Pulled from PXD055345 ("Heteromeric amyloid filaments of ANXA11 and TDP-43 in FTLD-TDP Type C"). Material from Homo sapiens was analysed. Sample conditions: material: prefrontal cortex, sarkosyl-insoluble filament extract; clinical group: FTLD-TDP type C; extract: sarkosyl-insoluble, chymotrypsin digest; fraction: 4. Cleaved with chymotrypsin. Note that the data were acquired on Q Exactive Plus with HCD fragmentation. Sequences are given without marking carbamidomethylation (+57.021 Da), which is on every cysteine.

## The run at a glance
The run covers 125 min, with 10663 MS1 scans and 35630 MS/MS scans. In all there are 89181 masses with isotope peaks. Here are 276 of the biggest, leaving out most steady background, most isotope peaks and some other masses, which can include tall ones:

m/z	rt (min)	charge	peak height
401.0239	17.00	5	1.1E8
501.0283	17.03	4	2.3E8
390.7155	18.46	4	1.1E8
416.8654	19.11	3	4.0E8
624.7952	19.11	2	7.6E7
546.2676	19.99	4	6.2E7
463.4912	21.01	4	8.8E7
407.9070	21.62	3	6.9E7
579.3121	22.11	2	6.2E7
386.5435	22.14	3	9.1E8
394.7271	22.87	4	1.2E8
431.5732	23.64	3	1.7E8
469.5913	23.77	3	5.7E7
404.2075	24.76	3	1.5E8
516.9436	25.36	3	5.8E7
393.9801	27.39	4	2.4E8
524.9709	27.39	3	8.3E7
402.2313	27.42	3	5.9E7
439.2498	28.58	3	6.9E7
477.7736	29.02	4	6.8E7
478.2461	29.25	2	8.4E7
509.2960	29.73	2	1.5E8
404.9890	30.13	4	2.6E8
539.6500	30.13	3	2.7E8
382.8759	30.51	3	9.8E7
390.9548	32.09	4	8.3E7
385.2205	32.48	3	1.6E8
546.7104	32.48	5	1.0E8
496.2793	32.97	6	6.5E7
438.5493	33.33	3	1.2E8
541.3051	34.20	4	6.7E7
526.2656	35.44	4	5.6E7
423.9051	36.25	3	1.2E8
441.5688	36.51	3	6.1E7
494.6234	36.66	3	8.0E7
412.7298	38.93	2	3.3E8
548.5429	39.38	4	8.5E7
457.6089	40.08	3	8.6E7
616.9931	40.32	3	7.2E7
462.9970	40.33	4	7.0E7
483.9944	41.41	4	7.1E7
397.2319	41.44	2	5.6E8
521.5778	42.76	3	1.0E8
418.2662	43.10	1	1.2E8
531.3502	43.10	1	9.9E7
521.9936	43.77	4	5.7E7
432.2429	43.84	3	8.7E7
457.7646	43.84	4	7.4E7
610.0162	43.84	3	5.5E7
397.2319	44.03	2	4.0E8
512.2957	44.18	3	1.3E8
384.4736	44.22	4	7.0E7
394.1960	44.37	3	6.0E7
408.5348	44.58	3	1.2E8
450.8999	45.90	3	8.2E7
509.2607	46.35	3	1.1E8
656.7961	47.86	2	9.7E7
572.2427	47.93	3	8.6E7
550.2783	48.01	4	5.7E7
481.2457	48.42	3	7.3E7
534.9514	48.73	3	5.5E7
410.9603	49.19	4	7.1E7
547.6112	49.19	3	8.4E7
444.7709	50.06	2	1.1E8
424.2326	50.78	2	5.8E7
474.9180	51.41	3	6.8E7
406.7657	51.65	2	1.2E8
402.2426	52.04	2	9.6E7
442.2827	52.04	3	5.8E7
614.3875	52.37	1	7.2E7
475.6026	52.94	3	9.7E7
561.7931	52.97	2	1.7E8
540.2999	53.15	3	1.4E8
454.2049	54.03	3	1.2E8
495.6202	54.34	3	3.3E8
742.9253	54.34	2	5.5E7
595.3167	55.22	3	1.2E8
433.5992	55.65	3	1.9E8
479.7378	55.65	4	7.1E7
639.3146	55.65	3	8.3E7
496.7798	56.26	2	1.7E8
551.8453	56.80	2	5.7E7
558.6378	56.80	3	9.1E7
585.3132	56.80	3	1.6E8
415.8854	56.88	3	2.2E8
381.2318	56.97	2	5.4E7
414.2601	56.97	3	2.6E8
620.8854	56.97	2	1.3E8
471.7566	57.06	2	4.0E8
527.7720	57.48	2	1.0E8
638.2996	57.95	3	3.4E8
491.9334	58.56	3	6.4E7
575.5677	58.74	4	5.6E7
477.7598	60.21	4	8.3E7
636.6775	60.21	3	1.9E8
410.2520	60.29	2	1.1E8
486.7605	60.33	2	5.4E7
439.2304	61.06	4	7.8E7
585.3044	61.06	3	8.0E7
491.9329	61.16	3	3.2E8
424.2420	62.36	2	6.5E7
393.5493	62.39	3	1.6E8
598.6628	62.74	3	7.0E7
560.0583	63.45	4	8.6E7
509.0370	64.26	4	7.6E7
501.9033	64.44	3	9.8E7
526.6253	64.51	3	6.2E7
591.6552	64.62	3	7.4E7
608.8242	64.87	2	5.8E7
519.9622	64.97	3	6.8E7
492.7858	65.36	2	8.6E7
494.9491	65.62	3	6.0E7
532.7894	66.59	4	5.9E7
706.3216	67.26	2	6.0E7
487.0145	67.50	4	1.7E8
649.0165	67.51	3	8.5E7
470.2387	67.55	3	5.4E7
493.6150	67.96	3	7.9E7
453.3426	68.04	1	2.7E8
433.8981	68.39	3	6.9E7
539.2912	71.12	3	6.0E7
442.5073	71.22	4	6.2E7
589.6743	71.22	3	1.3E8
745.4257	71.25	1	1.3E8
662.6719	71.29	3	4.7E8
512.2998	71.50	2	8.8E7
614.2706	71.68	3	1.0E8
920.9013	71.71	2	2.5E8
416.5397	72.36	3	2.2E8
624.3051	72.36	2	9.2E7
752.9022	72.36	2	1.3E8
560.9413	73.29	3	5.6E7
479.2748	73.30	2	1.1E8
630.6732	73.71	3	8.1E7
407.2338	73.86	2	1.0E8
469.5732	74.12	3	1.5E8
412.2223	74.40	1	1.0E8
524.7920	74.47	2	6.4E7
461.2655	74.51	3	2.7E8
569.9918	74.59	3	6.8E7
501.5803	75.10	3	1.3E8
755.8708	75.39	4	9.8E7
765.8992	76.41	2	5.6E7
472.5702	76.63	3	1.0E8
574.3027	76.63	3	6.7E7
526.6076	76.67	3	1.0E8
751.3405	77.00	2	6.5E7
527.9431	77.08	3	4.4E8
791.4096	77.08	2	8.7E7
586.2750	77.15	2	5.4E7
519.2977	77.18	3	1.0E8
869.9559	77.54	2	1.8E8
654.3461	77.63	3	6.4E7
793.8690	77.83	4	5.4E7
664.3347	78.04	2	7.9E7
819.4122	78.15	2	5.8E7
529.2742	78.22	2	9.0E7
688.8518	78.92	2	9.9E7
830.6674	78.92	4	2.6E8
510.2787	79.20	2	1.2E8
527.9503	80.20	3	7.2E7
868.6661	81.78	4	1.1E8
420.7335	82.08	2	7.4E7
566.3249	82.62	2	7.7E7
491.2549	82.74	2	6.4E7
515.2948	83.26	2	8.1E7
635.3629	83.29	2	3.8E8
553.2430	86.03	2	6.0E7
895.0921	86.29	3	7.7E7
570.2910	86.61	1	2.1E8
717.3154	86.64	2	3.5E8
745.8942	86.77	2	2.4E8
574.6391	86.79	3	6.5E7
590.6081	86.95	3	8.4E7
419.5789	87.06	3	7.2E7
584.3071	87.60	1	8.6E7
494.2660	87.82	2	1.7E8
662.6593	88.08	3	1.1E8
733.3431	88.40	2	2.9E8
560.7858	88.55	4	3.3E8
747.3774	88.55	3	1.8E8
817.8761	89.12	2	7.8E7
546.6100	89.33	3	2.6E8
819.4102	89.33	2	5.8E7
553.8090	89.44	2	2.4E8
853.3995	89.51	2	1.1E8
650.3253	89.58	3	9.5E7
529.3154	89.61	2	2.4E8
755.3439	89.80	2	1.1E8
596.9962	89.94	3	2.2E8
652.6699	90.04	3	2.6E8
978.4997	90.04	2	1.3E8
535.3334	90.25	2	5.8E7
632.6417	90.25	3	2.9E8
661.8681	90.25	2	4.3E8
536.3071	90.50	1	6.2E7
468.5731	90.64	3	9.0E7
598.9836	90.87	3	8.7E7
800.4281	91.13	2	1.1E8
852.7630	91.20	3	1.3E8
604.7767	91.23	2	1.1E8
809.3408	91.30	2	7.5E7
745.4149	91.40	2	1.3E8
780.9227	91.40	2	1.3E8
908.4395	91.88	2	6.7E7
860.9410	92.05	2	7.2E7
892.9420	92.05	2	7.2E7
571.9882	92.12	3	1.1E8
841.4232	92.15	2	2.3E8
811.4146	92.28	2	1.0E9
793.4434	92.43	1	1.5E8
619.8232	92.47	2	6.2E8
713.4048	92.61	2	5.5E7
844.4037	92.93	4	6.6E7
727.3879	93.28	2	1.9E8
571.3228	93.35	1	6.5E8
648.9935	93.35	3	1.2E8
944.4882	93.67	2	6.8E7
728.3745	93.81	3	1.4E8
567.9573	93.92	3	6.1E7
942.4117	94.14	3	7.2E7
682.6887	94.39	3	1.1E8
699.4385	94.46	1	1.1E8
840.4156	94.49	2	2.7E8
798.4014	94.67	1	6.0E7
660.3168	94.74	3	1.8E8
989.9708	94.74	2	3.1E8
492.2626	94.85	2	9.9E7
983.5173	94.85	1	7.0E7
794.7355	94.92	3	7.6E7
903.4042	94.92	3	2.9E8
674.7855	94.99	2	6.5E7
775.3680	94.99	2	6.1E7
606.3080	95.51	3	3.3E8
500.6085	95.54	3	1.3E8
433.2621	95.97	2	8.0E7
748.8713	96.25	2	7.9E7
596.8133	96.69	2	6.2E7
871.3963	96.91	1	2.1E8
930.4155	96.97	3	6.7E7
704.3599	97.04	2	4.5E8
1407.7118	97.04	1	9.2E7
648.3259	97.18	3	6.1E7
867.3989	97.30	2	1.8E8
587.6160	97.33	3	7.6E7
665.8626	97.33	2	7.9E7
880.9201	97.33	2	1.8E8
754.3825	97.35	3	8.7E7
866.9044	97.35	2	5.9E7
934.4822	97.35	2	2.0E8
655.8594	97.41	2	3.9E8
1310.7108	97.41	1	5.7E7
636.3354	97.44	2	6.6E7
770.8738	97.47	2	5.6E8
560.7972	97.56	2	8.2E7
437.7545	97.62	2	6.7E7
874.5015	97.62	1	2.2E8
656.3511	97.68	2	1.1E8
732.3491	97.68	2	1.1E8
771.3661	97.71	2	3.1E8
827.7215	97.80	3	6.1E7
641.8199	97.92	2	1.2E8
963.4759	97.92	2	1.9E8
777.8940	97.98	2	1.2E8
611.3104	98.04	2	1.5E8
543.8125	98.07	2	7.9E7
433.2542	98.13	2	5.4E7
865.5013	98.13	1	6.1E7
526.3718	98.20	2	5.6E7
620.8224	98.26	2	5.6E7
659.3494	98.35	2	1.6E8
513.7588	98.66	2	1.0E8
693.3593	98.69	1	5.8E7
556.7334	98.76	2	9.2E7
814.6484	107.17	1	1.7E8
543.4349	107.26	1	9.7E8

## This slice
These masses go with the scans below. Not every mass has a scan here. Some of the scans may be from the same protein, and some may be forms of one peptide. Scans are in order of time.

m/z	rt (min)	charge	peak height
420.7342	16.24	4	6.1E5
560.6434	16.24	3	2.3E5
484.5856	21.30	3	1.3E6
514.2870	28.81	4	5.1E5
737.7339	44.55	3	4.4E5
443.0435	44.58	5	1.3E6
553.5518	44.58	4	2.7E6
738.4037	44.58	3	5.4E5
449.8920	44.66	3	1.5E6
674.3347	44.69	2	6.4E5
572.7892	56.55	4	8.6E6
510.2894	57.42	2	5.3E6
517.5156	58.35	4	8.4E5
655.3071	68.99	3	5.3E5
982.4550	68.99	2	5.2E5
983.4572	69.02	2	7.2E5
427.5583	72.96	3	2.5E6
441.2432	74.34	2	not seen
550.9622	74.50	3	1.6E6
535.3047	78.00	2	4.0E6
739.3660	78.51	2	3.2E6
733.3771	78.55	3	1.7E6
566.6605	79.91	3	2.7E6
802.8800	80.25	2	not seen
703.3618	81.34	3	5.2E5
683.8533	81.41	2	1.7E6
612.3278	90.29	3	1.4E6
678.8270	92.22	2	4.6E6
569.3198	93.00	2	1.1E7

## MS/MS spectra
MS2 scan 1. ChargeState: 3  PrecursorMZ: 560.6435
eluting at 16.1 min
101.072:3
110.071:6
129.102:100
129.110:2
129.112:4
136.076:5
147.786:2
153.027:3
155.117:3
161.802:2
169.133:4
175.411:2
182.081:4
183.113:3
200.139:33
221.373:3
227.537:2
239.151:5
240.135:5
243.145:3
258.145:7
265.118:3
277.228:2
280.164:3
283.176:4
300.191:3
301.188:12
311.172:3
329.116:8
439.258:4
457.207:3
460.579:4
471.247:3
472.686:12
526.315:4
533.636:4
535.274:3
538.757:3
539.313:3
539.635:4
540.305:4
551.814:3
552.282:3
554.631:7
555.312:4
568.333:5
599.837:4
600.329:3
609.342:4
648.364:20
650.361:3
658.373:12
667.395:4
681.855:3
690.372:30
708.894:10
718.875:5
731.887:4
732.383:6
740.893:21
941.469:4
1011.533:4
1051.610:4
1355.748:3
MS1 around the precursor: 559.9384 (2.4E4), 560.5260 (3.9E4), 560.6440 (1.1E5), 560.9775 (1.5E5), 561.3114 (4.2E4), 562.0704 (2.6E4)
Top hit: AKTPVNKKNIEKM(ox)Y (fairly high, 90%)
Protein: DNA-dependent protein kinase catalytic subunit (PRKDC, P78527)
Explained peaks: 136.076 -> imm(Y); 182.081 -> y1; 183.113 -> b2-NH3; 200.139 -> b2; 265.118 -> y2-CH4SO; 283.176 -> b3-H2O; 301.188 -> b3; 311.172 -> internal PVN; 329.116 -> y2; 457.207 -> y3; 460.579 -> y11+++; 471.247 -> y7++; 539.313 -> p-CH4SO+++; 554.631 -> p-H2O+++; 658.373 -> y11-CH4SO++; 667.395 -> b12-H2O++; 681.855 -> y11-NH3++; 690.372 -> y11++; 708.894 -> y12-CH4SO++; 731.887 -> y12-H2O++; 732.383 -> y12-NH3++; 740.893 -> y12++; 941.469 -> y7

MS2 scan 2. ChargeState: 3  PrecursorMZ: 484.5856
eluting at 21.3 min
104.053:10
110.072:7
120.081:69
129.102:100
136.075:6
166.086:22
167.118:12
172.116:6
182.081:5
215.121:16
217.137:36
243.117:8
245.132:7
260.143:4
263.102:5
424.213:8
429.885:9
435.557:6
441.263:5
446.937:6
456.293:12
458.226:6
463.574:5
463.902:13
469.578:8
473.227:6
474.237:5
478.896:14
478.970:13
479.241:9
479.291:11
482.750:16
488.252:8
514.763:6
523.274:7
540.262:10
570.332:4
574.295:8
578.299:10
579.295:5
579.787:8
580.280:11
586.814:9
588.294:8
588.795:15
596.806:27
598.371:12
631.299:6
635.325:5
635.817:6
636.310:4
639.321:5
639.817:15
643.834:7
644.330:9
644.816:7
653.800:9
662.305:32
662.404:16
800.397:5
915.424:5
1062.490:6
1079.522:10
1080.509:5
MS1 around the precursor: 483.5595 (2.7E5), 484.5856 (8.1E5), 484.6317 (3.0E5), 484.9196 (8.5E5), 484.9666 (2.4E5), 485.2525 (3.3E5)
Top hit: KMIDSARKQNNF (fairly high, 90%)
Protein: DNA-dependent protein kinase catalytic subunit (PRKDC, P78527)
Explained peaks: 104.053 -> imm(M); 120.081 -> imm(F); 166.086 -> y1; 243.117 -> b2-NH3; 260.143 -> b2; 263.102 -> y2-NH3; 474.237 -> y8-NH3++; 482.750 -> y8++; 488.252 -> b4; 540.262 -> y9++; 578.299 -> b10-NH3++; 586.814 -> b10++; 588.294 -> y10-NH3++; 596.806 -> y10++; 635.325 -> b11-NH3++; 643.834 -> b11++; 644.330 -> b11++ isotope; 1062.490 -> y9-NH3; 1079.522 -> y9

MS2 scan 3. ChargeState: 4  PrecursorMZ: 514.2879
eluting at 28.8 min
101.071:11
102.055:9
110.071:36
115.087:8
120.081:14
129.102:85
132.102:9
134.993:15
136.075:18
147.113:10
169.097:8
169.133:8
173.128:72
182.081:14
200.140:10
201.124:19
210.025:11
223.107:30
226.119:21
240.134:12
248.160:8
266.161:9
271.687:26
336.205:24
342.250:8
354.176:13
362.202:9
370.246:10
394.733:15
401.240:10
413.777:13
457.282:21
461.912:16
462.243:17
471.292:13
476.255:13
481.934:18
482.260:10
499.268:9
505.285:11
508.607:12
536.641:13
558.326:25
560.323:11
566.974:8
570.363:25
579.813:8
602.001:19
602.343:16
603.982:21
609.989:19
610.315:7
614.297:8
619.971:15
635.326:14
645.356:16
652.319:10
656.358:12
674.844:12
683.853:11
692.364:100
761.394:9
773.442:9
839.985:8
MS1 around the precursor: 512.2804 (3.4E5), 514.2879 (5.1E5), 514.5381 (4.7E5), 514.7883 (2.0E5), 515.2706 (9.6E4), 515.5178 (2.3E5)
Top hit: SIKQITPQQQEKSPVNTK (high, 99%)
Protein: DNA-dependent protein kinase catalytic subunit (PRKDC, P78527)
Explained peaks: 101.071 -> imm(Q); 102.055 -> imm(E); 129.102 -> y1-H2O; 147.113 -> y1; 173.128 -> a2; 201.124 -> b2; 248.160 -> y2; 336.205 -> b6++; 354.176 -> internal PQQ; 362.202 -> y3; 370.246 -> internal IKQ; 457.282 -> b4; 461.912 -> y12+++; 462.243 -> y12+++ isotope; 471.292 -> internal KQIT; 558.326 -> y5; 570.363 -> b5; 579.813 -> y10++; 635.326 -> y11-NH3++; 645.356 -> y6; 656.358 -> y17+++; 683.853 -> y12-NH3++; 692.364 -> y12++; 773.442 -> y7

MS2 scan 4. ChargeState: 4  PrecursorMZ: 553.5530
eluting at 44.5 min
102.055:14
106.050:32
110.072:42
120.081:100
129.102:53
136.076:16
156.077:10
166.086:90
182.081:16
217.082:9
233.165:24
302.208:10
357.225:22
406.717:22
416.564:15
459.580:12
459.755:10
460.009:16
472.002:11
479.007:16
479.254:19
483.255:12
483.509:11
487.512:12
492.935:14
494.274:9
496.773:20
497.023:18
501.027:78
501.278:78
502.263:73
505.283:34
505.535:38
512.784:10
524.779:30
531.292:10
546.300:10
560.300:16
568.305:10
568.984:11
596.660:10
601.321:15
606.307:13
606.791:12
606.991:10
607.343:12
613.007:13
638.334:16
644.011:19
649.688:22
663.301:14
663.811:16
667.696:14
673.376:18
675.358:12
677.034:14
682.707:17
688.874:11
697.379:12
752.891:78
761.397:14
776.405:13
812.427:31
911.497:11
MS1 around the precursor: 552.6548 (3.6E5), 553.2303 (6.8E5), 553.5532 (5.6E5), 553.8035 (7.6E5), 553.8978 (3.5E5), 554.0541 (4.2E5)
Top hit: SRLPKDDVHAKESKINQVF (high, 99%)
Protein: DNA-dependent protein kinase catalytic subunit (PRKDC, P78527)
Explained peaks: 102.055 -> imm(E); 110.072 -> imm(H); 120.081 -> imm(F); 166.086 -> y1; 357.225 -> b3; 406.717 -> b7++; 416.564 -> b11+++; 459.580 -> b12+++; 524.779 -> b9++; 531.292 -> b14+++; 560.300 -> b10++; 568.984 -> b15+++; 606.991 -> b16+++; 649.688 -> b17+++; 682.707 -> b18+++; 688.874 -> b12++; 812.427 -> b7; 911.497 -> b8

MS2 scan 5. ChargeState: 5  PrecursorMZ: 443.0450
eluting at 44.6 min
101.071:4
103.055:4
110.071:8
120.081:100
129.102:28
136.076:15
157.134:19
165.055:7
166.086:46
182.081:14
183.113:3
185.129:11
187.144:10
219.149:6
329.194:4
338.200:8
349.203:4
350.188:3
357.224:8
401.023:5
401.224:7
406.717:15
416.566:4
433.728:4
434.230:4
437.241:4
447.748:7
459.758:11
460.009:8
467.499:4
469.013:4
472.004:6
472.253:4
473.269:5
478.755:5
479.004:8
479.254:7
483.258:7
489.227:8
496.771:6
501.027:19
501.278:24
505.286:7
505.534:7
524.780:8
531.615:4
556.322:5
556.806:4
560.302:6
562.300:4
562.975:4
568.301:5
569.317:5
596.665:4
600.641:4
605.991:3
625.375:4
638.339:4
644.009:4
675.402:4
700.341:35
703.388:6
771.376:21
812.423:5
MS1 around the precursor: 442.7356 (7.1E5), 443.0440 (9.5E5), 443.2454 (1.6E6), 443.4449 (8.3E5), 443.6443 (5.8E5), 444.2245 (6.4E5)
Same neutral mass as scan 4, in a different charge state and at about the same time. The peaks in common include that scan's b3, b7, b7++, b9++, b10++, b11+++ and y1.
Top hit: SRLPKDDVHAKESKINQVF (fairly high, 90%)
Protein: DNA-dependent protein kinase catalytic subunit (PRKDC, P78527)
Explained peaks: 101.071 -> imm(Q); 110.071 -> imm(H); 120.081 -> imm(F); 166.086 -> y1; 349.203 -> b6++; 350.188 -> b9+++; 357.224 -> b3; 406.717 -> b7++; 416.566 -> b11+++; 473.269 -> internal KESK; 524.780 -> b9++; 560.302 -> b10++; 812.423 -> b7

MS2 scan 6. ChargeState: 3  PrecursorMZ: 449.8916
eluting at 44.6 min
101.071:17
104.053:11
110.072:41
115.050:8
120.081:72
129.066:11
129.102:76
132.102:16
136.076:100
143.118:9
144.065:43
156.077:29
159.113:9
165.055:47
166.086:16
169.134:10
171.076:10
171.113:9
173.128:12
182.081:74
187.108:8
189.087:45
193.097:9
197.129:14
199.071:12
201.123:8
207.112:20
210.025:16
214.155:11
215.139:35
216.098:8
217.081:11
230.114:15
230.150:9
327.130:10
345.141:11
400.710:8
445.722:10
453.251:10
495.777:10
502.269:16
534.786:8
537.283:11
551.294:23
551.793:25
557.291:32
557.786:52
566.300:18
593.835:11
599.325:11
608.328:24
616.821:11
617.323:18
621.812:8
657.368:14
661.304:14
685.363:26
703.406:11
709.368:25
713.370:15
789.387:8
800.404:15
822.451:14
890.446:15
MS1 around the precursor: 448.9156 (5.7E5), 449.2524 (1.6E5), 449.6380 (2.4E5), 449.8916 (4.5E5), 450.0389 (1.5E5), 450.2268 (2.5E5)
Top hit: DTQITKKMGYY (high, 99%)
Protein: DNA-dependent protein kinase catalytic subunit (PRKDC, P78527)
Explained peaks: 101.071 -> imm(Q); 104.053 -> imm(M); 136.076 -> imm(Y); 182.081 -> y1; 189.087 -> a2; 199.071 -> b2-H2O; 217.081 -> b2; 327.130 -> b3-H2O; 345.141 -> b3; 445.722 -> y7++; 502.269 -> b9++; 557.291 -> y9-H2O++; 557.786 -> y9-NH3++; 566.300 -> y9++; 616.821 -> y10++; 661.304 -> y5; 789.387 -> y6; 890.446 -> y7

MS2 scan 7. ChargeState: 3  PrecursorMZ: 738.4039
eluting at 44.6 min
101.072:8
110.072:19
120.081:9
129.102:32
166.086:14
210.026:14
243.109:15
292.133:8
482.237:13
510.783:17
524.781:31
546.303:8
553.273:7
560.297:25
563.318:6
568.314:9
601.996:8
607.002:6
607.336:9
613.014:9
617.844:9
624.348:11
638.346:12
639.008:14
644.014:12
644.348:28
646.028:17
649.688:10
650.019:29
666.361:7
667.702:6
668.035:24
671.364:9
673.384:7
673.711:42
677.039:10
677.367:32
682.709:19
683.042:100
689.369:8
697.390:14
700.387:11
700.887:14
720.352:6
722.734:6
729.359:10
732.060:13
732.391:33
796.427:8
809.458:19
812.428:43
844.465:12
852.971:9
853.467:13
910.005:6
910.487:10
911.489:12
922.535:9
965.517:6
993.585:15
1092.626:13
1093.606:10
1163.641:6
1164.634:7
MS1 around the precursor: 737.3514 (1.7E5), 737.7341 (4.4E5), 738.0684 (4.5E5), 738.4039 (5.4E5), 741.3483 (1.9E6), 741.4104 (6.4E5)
Top hit: SRLPKDDVHAKESKINQVF with an M+2 precursor (high, 98%)
Protein: DNA-dependent protein kinase catalytic subunit (PRKDC, P78527)
Explained peaks: 101.072 -> imm(Q); 110.072 -> imm(H); 120.081 -> imm(F); 166.086 -> y1; 524.781 -> b9++; 560.297 -> b10++; 624.348 -> b11++; 697.390 -> b6; 700.387 -> y12++; 700.887 -> y12++ isotope; 732.060 -> p-NH3+++; 732.391 -> b13++; 796.427 -> b14++; 812.428 -> b7; 844.465 -> b15-NH3++; 852.971 -> b15++; 853.467 -> b15++ isotope; 910.005 -> b16++; 911.489 -> b8; 965.517 -> b17-NH3++; 1092.626 -> y9; 1163.641 -> y10

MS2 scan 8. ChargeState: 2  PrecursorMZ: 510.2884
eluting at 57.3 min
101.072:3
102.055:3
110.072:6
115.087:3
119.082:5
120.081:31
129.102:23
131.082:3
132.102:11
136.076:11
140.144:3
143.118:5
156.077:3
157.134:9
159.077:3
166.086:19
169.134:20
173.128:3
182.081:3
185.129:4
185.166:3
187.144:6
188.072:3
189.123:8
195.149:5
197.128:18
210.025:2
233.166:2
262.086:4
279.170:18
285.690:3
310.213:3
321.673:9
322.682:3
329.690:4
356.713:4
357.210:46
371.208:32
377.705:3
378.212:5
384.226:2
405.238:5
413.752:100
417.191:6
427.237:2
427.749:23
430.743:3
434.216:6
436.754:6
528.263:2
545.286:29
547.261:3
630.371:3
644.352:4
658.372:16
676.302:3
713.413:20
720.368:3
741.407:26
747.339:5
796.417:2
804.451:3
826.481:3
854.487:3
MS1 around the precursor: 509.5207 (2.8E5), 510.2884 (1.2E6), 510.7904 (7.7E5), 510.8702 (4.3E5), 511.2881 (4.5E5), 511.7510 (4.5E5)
Top hit: REMKPVIF (high, 99%)
Protein: DNA-dependent protein kinase catalytic subunit (PRKDC, P78527)
Explained peaks: 102.055 -> imm(E); 120.081 -> imm(F); 166.086 -> y1; 279.170 -> y2; 310.213 -> internal PVI; 321.673 -> b5++; 371.208 -> b6++; 417.191 -> b3; 427.749 -> b7++; 528.263 -> b4-NH3; 545.286 -> b4; 713.413 -> a6; 741.407 -> b6; 854.487 -> b7

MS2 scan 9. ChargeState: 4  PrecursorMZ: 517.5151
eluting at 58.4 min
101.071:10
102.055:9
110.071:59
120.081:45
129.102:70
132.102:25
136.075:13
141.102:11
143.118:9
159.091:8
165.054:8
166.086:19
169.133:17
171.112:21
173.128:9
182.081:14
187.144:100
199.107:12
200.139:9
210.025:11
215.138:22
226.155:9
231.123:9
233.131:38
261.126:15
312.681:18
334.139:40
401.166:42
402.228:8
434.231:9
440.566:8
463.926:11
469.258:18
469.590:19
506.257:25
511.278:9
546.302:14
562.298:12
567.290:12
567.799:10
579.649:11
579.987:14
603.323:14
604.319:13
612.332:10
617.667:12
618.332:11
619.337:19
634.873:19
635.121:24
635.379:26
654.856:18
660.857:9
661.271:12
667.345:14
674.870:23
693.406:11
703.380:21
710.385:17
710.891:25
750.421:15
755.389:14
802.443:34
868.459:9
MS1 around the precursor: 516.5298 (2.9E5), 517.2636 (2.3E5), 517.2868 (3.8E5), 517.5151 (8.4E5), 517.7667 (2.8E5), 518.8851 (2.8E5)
Top hit: M(ox)IPTSDPAANLHPAKPKDF with an M+1 precursor (fairly high, 90%)
Protein: DNA-dependent protein kinase catalytic subunit (PRKDC, P78527)
Explained peaks: 110.071 -> imm(H); 120.081 -> imm(F); 166.086 -> y1; 233.131 -> a2; 261.126 -> b2; 401.166 -> internal PTSD; 469.258 -> y13+++; 469.590 -> y13+++ isotope; 506.257 -> y4; 604.319 -> internal PAANLH; 619.337 -> y11++; 654.856 -> y12++; 703.380 -> y13++; 802.443 -> y7

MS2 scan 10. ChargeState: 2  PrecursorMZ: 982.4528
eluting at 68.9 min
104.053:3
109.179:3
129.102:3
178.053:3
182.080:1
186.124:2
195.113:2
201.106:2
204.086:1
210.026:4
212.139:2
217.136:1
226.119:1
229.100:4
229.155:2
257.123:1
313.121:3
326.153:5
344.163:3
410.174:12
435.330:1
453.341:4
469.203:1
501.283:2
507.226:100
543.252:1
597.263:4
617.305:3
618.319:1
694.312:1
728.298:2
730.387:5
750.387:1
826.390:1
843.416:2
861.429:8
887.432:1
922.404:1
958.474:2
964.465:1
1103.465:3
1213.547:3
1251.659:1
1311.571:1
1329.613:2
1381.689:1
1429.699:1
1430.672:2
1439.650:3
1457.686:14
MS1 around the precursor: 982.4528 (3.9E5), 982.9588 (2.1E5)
Top hit: MLGKATQMPEGGQGAPPMY (high, 99%)
Protein: DNA-dependent protein kinase catalytic subunit (PRKDC, P78527)
Explained peaks: 104.053 -> imm(M); 182.080 -> y1; 186.124 -> internal GK; 195.113 -> internal PP; 201.106 -> internal MP-CO; 217.136 -> a2; 226.119 -> internal GAP; 229.100 -> internal MP; 257.123 -> internal QGA; 313.121 -> y2; 326.153 -> internal PPM; 410.174 -> y3; 469.203 -> internal PEGGQ; 501.283 -> b5; 507.226 -> y4; 730.387 -> b7; 826.390 -> b17++; 843.416 -> b8-H2O; 861.429 -> b8; 958.474 -> b9; 1103.465 -> y11; 1329.613 -> b13; 1457.686 -> b15

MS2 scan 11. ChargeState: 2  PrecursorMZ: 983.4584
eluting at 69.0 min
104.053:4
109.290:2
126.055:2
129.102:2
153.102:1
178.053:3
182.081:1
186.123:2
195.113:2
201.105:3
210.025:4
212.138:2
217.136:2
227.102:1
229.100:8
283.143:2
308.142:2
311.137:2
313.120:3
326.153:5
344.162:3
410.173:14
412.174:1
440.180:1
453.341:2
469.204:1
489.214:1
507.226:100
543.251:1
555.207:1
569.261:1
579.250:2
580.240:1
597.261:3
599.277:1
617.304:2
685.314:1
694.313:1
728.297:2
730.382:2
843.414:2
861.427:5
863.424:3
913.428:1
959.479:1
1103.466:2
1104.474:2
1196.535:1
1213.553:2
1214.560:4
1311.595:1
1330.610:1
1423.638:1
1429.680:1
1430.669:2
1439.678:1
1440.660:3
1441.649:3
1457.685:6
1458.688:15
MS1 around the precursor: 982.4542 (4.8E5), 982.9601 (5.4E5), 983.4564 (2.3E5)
Top hit: MLGKATQMPEGGQGAPPMY with an M+2 precursor (fairly high, 85%); alternatively MLGKATQMPEGGQ(deam)GAPPMY with an M+1 precursor (very low, 5%)
Deamidation and a 13C precursor both add about 1 Da.
Protein: DNA-dependent protein kinase catalytic subunit (PRKDC, P78527)
Explained peaks for the first candidate: 104.053 -> imm(M); 182.081 -> y1; 186.123 -> internal GK; 195.113 -> internal PP; 201.105 -> internal MP-CO; 217.136 -> a2; 227.102 -> internal PE; 229.100 -> internal MP; 313.120 -> y2; 326.153 -> internal PPM; 410.173 -> y3; 469.204 -> internal PEGGQ; 489.214 -> y4-H2O; 507.226 -> y4; 685.314 -> b14-NH3++; 730.382 -> b7; 843.414 -> b8-H2O; 861.427 -> b8; 1429.680 -> a15; 1439.678 -> b15-H2O; 1440.660 -> b15-NH3; 1457.685 -> b15; 1458.688 -> b15 isotope

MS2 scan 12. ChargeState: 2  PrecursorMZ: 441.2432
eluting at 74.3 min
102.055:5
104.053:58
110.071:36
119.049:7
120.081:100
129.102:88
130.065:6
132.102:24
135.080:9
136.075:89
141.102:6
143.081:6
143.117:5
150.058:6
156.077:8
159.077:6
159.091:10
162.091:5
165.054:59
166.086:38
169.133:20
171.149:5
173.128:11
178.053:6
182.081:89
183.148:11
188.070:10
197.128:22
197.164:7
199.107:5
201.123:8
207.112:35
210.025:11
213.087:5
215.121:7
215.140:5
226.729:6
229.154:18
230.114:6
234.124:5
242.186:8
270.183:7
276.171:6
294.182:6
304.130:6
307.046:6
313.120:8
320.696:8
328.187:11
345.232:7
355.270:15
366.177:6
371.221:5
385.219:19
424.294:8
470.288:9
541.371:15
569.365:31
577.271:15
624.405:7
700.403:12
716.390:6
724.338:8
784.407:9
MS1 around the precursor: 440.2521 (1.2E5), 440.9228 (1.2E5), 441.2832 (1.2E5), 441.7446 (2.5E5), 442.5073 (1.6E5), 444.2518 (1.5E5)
Top hit: KILDVMY (high, 99%)
Protein: DNA-dependent protein kinase catalytic subunit (PRKDC, P78527)
Explained peaks: 104.053 -> imm(M); 136.075 -> imm(Y); 182.081 -> y1; 242.186 -> b2; 313.120 -> y2; 328.187 -> internal LDV; 355.270 -> b3; 541.371 -> a5; 569.365 -> b5; 700.403 -> b6

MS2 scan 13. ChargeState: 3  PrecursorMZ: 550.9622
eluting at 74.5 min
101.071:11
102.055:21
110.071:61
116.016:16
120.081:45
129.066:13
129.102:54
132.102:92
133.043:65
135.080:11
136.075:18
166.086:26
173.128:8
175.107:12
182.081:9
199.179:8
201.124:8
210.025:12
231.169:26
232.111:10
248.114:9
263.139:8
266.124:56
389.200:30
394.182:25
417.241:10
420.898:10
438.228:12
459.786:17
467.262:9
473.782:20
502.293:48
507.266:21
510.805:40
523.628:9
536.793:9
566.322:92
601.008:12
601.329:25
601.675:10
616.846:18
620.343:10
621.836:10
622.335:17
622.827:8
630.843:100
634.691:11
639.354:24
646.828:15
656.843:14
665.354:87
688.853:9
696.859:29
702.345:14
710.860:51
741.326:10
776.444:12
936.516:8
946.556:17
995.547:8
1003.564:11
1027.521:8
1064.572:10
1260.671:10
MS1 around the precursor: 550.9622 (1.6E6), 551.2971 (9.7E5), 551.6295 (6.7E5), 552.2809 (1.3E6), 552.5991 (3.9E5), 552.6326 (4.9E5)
Top hit: AGHQLIRGLGQECVL (high, 99%)
Protein: DNA-dependent protein kinase catalytic subunit (PRKDC, P78527)
Explained peaks: 101.071 -> a2; 102.055 -> imm(E); 110.071 -> imm(H); 129.066 -> b2; 132.102 -> y1; 133.043 -> imm(C(cam)); 231.169 -> y2; 248.114 -> b3-H2O; 266.124 -> b3; 394.182 -> b4; 417.241 -> b8++; 473.782 -> b9++; 502.293 -> b10++; 507.266 -> b5; 566.322 -> b11++; 620.343 -> b6; 621.836 -> b12-H2O++; 622.335 -> b12-NH3++; 630.843 -> b12++; 702.345 -> b13-NH3++; 710.860 -> b13++; 776.444 -> b7; 946.556 -> b9; 1260.671 -> b12

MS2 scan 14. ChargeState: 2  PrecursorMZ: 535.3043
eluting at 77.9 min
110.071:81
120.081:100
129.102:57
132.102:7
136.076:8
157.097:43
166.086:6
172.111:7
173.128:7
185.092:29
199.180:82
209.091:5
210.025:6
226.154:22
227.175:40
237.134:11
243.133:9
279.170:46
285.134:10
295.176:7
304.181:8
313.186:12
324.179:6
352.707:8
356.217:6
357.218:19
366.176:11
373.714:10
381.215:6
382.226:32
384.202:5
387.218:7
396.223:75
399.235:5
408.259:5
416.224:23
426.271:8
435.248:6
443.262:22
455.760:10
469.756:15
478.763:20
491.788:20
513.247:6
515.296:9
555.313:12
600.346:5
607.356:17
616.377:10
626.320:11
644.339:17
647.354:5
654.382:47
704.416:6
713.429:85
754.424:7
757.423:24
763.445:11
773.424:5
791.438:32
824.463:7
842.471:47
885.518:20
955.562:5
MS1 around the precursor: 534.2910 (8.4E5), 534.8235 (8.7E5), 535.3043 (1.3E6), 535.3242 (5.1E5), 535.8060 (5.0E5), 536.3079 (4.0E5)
Top hit: SPKIEVHFL (high, 99%)
Protein: DNA-dependent protein kinase catalytic subunit (PRKDC, P78527)
Explained peaks: 110.071 -> imm(H); 120.081 -> imm(F); 132.102 -> y1; 157.097 -> a2; 185.092 -> b2; 226.154 -> internal PK; 237.134 -> internal VH; 243.133 -> internal IE; 279.170 -> y2; 285.134 -> internal HF; 295.176 -> b3-H2O; 313.186 -> b3; 366.176 -> internal EVH; 384.202 -> internal VHF; 387.218 -> b7-H2O++; 396.223 -> b7++; 408.259 -> b4-H2O; 416.224 -> y3; 426.271 -> b4; 443.262 -> y7++; 469.756 -> b8++; 491.788 -> y8++; 513.247 -> internal EVHF; 515.296 -> y4; 555.313 -> b5; 644.339 -> y5; 654.382 -> b6; 757.423 -> y6; 763.445 -> a7; 773.424 -> b7-H2O; 791.438 -> b7; 885.518 -> y7

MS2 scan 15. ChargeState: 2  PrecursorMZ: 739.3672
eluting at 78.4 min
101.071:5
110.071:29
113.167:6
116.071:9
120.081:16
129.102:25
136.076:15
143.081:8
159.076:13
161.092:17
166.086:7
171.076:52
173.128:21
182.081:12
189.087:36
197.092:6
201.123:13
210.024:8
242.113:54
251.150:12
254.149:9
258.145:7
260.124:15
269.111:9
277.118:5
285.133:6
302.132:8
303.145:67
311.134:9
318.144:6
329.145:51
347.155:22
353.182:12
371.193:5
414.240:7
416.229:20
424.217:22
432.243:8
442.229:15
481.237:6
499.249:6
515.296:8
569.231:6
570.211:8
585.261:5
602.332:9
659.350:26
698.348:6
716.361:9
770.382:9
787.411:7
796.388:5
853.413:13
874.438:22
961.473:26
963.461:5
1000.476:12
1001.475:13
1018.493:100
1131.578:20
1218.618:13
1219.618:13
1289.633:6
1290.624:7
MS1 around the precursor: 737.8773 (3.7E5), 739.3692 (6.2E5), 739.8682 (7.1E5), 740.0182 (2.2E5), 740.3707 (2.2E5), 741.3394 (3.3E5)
Top hit: STASLGSSQGSVIHF (high, 99%)
Protein: DNA-dependent protein kinase catalytic subunit (PRKDC, P78527)
Explained peaks: 101.071 -> imm(Q); 110.071 -> imm(H); 120.081 -> imm(F); 159.076 -> internal AS; 161.092 -> a2; 166.086 -> y1; 171.076 -> b2-H2O; 173.128 -> internal SL-CO; 189.087 -> b2; 201.123 -> internal SL; 242.113 -> b3-H2O; 251.150 -> internal IH; 258.145 -> internal SLG; 260.124 -> b3; 285.133 -> y2-H2O; 303.145 -> y2; 329.145 -> b4-H2O; 347.155 -> b4; 416.229 -> y3; 442.229 -> b5-H2O; 481.237 -> y9++; 499.249 -> b6-H2O; 515.296 -> y4; 602.332 -> y5; 659.350 -> y6; 770.382 -> y7-NH3; 787.411 -> y7; 874.438 -> y8; 961.473 -> y9; 1000.476 -> y10-H2O; 1001.475 -> y10-NH3; 1018.493 -> y10; 1131.578 -> y11; 1218.618 -> y12; 1219.618 -> y12 isotope

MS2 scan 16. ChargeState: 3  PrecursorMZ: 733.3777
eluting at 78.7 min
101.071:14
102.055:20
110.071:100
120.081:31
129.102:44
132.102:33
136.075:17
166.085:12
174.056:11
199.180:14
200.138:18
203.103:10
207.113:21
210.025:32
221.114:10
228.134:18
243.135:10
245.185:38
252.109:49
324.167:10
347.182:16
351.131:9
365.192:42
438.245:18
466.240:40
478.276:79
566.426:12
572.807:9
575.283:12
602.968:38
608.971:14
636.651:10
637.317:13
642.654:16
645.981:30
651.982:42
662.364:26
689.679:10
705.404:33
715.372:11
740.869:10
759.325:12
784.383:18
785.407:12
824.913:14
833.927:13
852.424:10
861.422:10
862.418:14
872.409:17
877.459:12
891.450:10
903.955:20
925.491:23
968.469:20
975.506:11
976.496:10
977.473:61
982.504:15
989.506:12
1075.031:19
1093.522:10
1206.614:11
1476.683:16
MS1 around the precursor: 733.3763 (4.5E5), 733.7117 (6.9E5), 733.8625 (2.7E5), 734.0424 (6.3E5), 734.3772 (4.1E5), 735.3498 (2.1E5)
Top hit: HNILPSQSTDLHHSVGTELL (high, 99%)
Protein: DNA-dependent protein kinase catalytic subunit (PRKDC, P78527)
Explained peaks: 101.071 -> imm(Q); 102.055 -> imm(E); 110.071 -> imm(H); 132.102 -> y1; 200.138 -> internal NI-CO; 228.134 -> internal NI; 243.135 -> internal EL; 245.185 -> y2; 252.109 -> b2; 324.167 -> internal HSV; 347.182 -> b3-H2O; 365.192 -> b3; 478.276 -> b4; 662.364 -> b6; 740.869 -> b13++; 784.383 -> b14++; 824.913 -> b15-H2O++; 833.927 -> b15++; 852.424 -> y16-NH3++; 862.418 -> b16++; 877.459 -> b8; 903.955 -> b17-H2O++; 968.469 -> b18-H2O++; 977.473 -> b18++; 1093.522 -> b10; 1206.614 -> b11

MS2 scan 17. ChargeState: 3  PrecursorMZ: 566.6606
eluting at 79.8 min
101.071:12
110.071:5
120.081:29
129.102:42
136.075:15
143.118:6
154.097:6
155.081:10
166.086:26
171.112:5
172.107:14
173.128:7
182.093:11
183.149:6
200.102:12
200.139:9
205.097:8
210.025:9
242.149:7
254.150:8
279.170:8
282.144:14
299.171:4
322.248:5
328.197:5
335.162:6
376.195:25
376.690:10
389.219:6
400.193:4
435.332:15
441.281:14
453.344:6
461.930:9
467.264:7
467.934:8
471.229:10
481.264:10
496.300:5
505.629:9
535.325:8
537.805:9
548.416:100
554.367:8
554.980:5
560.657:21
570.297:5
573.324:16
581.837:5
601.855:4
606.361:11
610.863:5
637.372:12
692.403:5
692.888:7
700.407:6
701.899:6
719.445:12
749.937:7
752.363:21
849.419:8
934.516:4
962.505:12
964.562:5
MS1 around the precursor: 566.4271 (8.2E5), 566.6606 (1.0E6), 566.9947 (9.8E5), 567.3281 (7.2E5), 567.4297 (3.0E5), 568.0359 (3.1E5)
Top hit: QAVAQRDPIIAKQLF (high, 99%)
Protein: DNA-dependent protein kinase catalytic subunit (PRKDC, P78527)
Explained peaks: 101.071 -> a1; 120.081 -> imm(F); 143.118 -> internal AV-CO; 166.086 -> y1; 171.112 -> internal AV; 172.107 -> a2; 182.093 -> b2-H2O; 200.102 -> b2; 200.139 -> internal AK; 242.149 -> internal QL; 279.170 -> y2; 282.144 -> b3-NH3; 299.171 -> b3; 328.197 -> internal AKQ; 376.195 -> b7-H2O++; 376.690 -> b7-NH3++; 389.219 -> y3-H2O; 400.193 -> internal QRD; 441.281 -> internal IAKQ; 471.229 -> internal AQRD; 481.264 -> b9-H2O++; 535.325 -> y4; 537.805 -> b10-H2O++; 560.657 -> p-H2O+++; 573.324 -> b11-H2O++; 606.361 -> y5; 637.372 -> b12-H2O++; 700.407 -> y12++; 701.899 -> b13-NH3++; 719.445 -> y6; 749.937 -> y13++; 752.363 -> b7-NH3; 849.419 -> b8-NH3; 962.505 -> b9-NH3

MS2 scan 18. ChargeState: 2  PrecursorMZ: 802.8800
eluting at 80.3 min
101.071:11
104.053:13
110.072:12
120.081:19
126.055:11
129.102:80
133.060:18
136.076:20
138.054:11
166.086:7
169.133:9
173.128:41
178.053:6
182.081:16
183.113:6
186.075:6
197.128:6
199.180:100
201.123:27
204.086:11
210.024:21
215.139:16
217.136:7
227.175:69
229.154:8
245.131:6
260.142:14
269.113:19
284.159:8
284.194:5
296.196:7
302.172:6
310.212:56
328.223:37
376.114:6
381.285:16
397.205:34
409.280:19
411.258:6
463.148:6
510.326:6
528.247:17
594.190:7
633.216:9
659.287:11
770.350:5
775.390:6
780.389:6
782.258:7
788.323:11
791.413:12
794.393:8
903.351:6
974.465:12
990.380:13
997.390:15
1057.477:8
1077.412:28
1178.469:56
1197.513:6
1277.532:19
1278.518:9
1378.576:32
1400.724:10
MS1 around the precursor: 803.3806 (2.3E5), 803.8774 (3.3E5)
Top hit: LLTVTSSDEMMKSY (high, 99%)
Protein: DNA-dependent protein kinase catalytic subunit (PRKDC, P78527)
Explained peaks: 104.053 -> imm(M); 136.076 -> imm(Y); 173.128 -> internal TV-CO; 182.081 -> y1; 183.113 -> internal TV-H2O; 197.128 -> internal LT-H2O; 199.180 -> a2; 201.123 -> internal TV; 215.139 -> internal LT; 227.175 -> b2; 260.142 -> internal MK; 269.113 -> y2; 284.159 -> internal TVT-H2O; 302.172 -> internal TVT; 310.212 -> b3-H2O; 328.223 -> b3; 376.114 -> internal DEM; 397.205 -> y3; 409.280 -> b4-H2O; 463.148 -> internal SDEM; 510.326 -> b5-H2O; 528.247 -> y4; 659.287 -> y5; 788.323 -> y6; 903.351 -> y7; 990.380 -> y8; 1077.412 -> y9; 1178.469 -> y10; 1277.532 -> y11; 1378.576 -> y12

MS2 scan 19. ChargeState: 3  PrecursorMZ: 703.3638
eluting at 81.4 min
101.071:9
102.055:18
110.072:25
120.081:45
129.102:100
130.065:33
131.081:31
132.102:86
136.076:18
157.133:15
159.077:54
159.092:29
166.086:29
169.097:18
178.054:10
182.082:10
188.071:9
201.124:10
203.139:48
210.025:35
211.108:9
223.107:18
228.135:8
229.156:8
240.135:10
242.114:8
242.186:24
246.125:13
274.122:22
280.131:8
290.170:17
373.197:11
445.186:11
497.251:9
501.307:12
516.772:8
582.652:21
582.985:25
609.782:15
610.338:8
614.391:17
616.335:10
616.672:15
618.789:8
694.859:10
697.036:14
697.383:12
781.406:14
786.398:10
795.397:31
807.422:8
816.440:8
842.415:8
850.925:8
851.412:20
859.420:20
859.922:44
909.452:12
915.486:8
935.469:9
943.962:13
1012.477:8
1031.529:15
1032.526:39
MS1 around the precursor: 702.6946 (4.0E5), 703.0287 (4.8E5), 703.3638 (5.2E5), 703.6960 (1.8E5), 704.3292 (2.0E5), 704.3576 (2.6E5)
Top hit: LKTSALSDETKNNWEVSAL with an M+2 precursor (low, 60%); alternatively LKTSALSDETKN(deam)NWEVSAL with an M+1 precursor (very low, 15%); alternatively LKTSALSDETKNN(deam)WEVSAL with an M+1 precursor (very low, 10%)
Deamidation and a 13C precursor both add about 1 Da.
Protein: DNA-dependent protein kinase catalytic subunit (PRKDC, P78527)
Explained peaks for the first candidate: 102.055 -> imm(E); 132.102 -> y1; 159.092 -> imm(W); 203.139 -> y2; 242.186 -> b2; 290.170 -> y3; 501.307 -> b5; 614.391 -> b6; 816.440 -> b8; 859.420 -> b15++; 859.922 -> b15++ isotope; 943.962 -> b17-NH3++

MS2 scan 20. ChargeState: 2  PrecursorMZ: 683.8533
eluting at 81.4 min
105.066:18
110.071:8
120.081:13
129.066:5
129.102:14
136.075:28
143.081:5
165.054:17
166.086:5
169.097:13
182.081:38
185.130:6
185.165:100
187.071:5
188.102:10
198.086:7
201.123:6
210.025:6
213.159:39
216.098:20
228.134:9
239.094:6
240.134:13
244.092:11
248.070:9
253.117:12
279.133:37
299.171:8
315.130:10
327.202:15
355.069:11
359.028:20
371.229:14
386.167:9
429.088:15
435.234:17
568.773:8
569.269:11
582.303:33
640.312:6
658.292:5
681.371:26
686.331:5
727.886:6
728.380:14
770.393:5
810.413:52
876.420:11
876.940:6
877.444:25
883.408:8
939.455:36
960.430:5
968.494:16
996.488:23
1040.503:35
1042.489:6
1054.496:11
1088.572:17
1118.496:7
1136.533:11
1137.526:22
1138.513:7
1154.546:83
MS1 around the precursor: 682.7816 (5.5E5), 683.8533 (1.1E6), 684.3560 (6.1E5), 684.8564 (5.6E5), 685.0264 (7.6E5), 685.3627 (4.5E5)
Top hit: VINTEEVFRPY (high, 99%)
Protein: DNA-dependent protein kinase catalytic subunit (PRKDC, P78527)
Explained peaks: 120.081 -> imm(F); 136.075 -> imm(Y); 182.081 -> y1; 185.165 -> a2; 188.102 -> internal NT-CO; 198.086 -> internal NT-H2O; 213.159 -> b2; 216.098 -> internal NT; 228.134 -> internal IN; 279.133 -> y2; 327.202 -> b3; 435.234 -> y3; 568.773 -> y9-H2O++; 569.269 -> y9-NH3++; 582.303 -> y4; 681.371 -> y5; 686.331 -> b6; 810.413 -> y6; 939.455 -> y7; 1040.503 -> y8; 1088.572 -> b9; 1136.533 -> y9-H2O; 1137.526 -> y9-NH3; 1154.546 -> y9

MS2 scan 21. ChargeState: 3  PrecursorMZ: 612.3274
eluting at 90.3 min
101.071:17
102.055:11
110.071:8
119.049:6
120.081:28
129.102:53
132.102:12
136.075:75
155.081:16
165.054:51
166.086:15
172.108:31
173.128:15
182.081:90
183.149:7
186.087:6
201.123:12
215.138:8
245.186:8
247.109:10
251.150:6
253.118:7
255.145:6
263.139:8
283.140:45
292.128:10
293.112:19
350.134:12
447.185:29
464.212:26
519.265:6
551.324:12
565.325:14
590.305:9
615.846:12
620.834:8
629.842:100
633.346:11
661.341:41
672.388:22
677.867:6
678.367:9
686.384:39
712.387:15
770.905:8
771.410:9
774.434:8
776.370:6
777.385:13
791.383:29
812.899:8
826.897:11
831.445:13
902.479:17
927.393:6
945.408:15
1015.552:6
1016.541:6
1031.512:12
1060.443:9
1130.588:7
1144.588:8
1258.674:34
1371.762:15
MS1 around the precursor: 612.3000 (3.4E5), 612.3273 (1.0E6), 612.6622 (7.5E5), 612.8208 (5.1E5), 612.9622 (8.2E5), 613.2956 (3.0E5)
Top hit: KVEFLRNELEIPGQY (fairly high, 90%)
Protein: DNA-dependent protein kinase catalytic subunit (PRKDC, P78527)
Explained peaks: 101.071 -> imm(Q); 102.055 -> imm(E); 120.081 -> imm(F); 136.075 -> imm(Y); 155.081 -> internal PG; 182.081 -> y1; 186.087 -> internal GQ; 283.140 -> internal PGQ; 292.128 -> y2-H2O; 293.112 -> y2-NH3; 350.134 -> y3-NH3; 447.185 -> y4-NH3; 464.212 -> y4; 565.325 -> b9++; 620.834 -> b10-H2O++; 629.842 -> b10++; 677.867 -> b11-NH3++; 678.367 -> b11-NH3++ isotope; 686.384 -> b11++; 1016.541 -> b8; 1258.674 -> b10; 1371.762 -> b11

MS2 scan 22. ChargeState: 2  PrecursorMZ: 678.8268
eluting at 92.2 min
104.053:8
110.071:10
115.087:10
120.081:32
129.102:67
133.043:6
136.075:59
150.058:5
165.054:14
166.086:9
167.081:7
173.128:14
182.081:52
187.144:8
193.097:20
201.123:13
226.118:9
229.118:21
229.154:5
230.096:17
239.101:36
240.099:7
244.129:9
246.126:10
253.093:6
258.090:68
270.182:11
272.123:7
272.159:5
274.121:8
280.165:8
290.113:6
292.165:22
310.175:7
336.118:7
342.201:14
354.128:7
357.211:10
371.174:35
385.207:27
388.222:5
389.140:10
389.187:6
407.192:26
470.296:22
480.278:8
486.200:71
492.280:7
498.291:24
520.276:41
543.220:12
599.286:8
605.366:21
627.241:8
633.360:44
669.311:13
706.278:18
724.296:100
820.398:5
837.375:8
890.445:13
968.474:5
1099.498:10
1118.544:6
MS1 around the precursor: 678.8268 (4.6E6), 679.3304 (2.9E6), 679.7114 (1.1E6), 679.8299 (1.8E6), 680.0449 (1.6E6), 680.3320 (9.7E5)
Top hit: YKDILPCLDGY (high, 99%)
Protein: DNA-dependent protein kinase catalytic subunit (PRKDC, P78527)
Explained peaks: 133.043 -> imm(C(cam)); 136.075 -> imm(Y); 182.081 -> y1; 239.101 -> y2; 292.165 -> b2; 336.118 -> y3-H2O; 342.201 -> internal DIL; 354.128 -> y3; 357.211 -> internal KDI; 371.174 -> internal LPC; 407.192 -> b3; 470.296 -> internal KDIL; 486.200 -> internal PCLD; 492.280 -> a4; 520.276 -> b4; 543.220 -> internal PCLDG; 605.366 -> a5; 627.241 -> y5; 633.360 -> b5; 706.278 -> y6-H2O; 724.296 -> y6; 837.375 -> y7; 890.445 -> b7; 1118.544 -> b9

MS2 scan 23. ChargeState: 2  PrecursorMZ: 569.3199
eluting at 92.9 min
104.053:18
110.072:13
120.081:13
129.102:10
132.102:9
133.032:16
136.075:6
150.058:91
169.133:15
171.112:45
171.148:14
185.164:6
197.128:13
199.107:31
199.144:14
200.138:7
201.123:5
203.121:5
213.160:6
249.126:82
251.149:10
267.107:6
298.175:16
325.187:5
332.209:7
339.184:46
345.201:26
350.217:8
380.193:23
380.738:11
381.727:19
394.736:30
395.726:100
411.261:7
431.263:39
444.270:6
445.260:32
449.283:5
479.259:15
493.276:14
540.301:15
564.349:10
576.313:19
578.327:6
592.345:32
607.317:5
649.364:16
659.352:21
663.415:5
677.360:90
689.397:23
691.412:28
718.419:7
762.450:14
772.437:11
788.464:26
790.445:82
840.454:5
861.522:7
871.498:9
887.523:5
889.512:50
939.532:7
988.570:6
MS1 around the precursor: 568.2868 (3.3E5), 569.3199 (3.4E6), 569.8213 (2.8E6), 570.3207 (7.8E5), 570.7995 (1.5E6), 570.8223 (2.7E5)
Top hit: TPVLEHLVVM (high, 99%)
Protein: DNA-dependent protein kinase catalytic subunit (PRKDC, P78527)
Explained peaks: 104.053 -> imm(M); 110.072 -> imm(H); 150.058 -> y1; 169.133 -> internal PV-CO; 171.112 -> a2; 171.148 -> internal VV-CO; 185.164 -> internal VL-CO; 197.128 -> internal PV; 199.107 -> b2; 199.144 -> internal VV; 213.160 -> internal VL; 249.126 -> y2; 251.149 -> internal HL; 267.107 -> internal EH; 298.175 -> b3; 339.184 -> b6++; 350.217 -> internal HLV; 380.193 -> internal LEH; 395.726 -> b7++; 411.261 -> b4; 445.260 -> b8++; 449.283 -> internal HLVV; 479.259 -> internal VLEH; 493.276 -> internal LEHL; 540.301 -> b5; 576.313 -> internal PVLEH; 649.364 -> a6; 659.352 -> b6-H2O; 677.360 -> b6; 689.397 -> internal PVLEHL; 762.450 -> a7; 772.437 -> b7-H2O; 790.445 -> b7; 861.522 -> a8; 871.498 -> b8-H2O; 889.512 -> b8; 939.532 -> y8

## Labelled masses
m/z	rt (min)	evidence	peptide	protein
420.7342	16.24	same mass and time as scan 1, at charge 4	AKTPVNKKNIEKM(ox)Y	PRKDC
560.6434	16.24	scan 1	AKTPVNKKNIEKM(ox)Y	PRKDC
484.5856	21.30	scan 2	KMIDSARKQNNF	PRKDC
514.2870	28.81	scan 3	SIKQITPQQQEKSPVNTK	PRKDC
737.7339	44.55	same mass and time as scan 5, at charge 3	SRLPKDDVHAKESKINQVF	PRKDC
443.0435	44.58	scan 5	SRLPKDDVHAKESKINQVF	PRKDC
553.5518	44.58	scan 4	SRLPKDDVHAKESKINQVF	PRKDC
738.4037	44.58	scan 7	SRLPKDDVHAKESKINQVF with an M+2 precursor	PRKDC
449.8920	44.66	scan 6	DTQITKKMGYY	PRKDC
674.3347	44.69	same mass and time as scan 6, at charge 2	DTQITKKMGYY	PRKDC
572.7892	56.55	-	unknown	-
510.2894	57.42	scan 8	REMKPVIF	PRKDC
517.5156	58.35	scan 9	M(ox)IPTSDPAANLHPAKPKDF with an M+1 precursor	PRKDC
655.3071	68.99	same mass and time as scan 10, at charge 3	MLGKATQMPEGGQGAPPMY	PRKDC
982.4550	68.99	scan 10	MLGKATQMPEGGQGAPPMY	PRKDC
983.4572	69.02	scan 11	MLGKATQMPEGGQGAPPMY with an M+2 precursor	PRKDC
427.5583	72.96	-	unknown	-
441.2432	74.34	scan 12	KILDVMY	PRKDC
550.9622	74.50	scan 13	AGHQLIRGLGQECVL	PRKDC
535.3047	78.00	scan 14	SPKIEVHFL	PRKDC
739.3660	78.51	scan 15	STASLGSSQGSVIHF	PRKDC
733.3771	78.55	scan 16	HNILPSQSTDLHHSVGTELL	PRKDC
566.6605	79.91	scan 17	QAVAQRDPIIAKQLF	PRKDC
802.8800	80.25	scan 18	LLTVTSSDEMMKSY	PRKDC
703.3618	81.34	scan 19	LKTSALSDETKNNWEVSAL with an M+2 precursor (uncertain)	PRKDC
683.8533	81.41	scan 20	VINTEEVFRPY	PRKDC
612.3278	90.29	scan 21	KVEFLRNELEIPGQY	PRKDC
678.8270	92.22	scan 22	YKDILPCLDGY	PRKDC
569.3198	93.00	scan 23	TPVLEHLVVM	PRKDC

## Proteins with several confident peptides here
- Scans 1, 2, 3, 4, 5, 6, 7, 8, 9, 10, 11, 12, 13, 14, 15, 16, 17, 18, 19, 20, 21, 22 and 23: 20 peptides of DNA-dependent protein kinase catalytic subunit (PRKDC, P78527). These scans cover residues 30-44, 432-441, 602-620, 789-818, 870-883, 899-906, 941-959, 1040-1057, 1465-1484, 1539-1553, 1864-1900, 2150-2160, 2547-2555, 2795-2809, 3241-3252, 3597-3610 and 3691-3705 of its 4128 residues.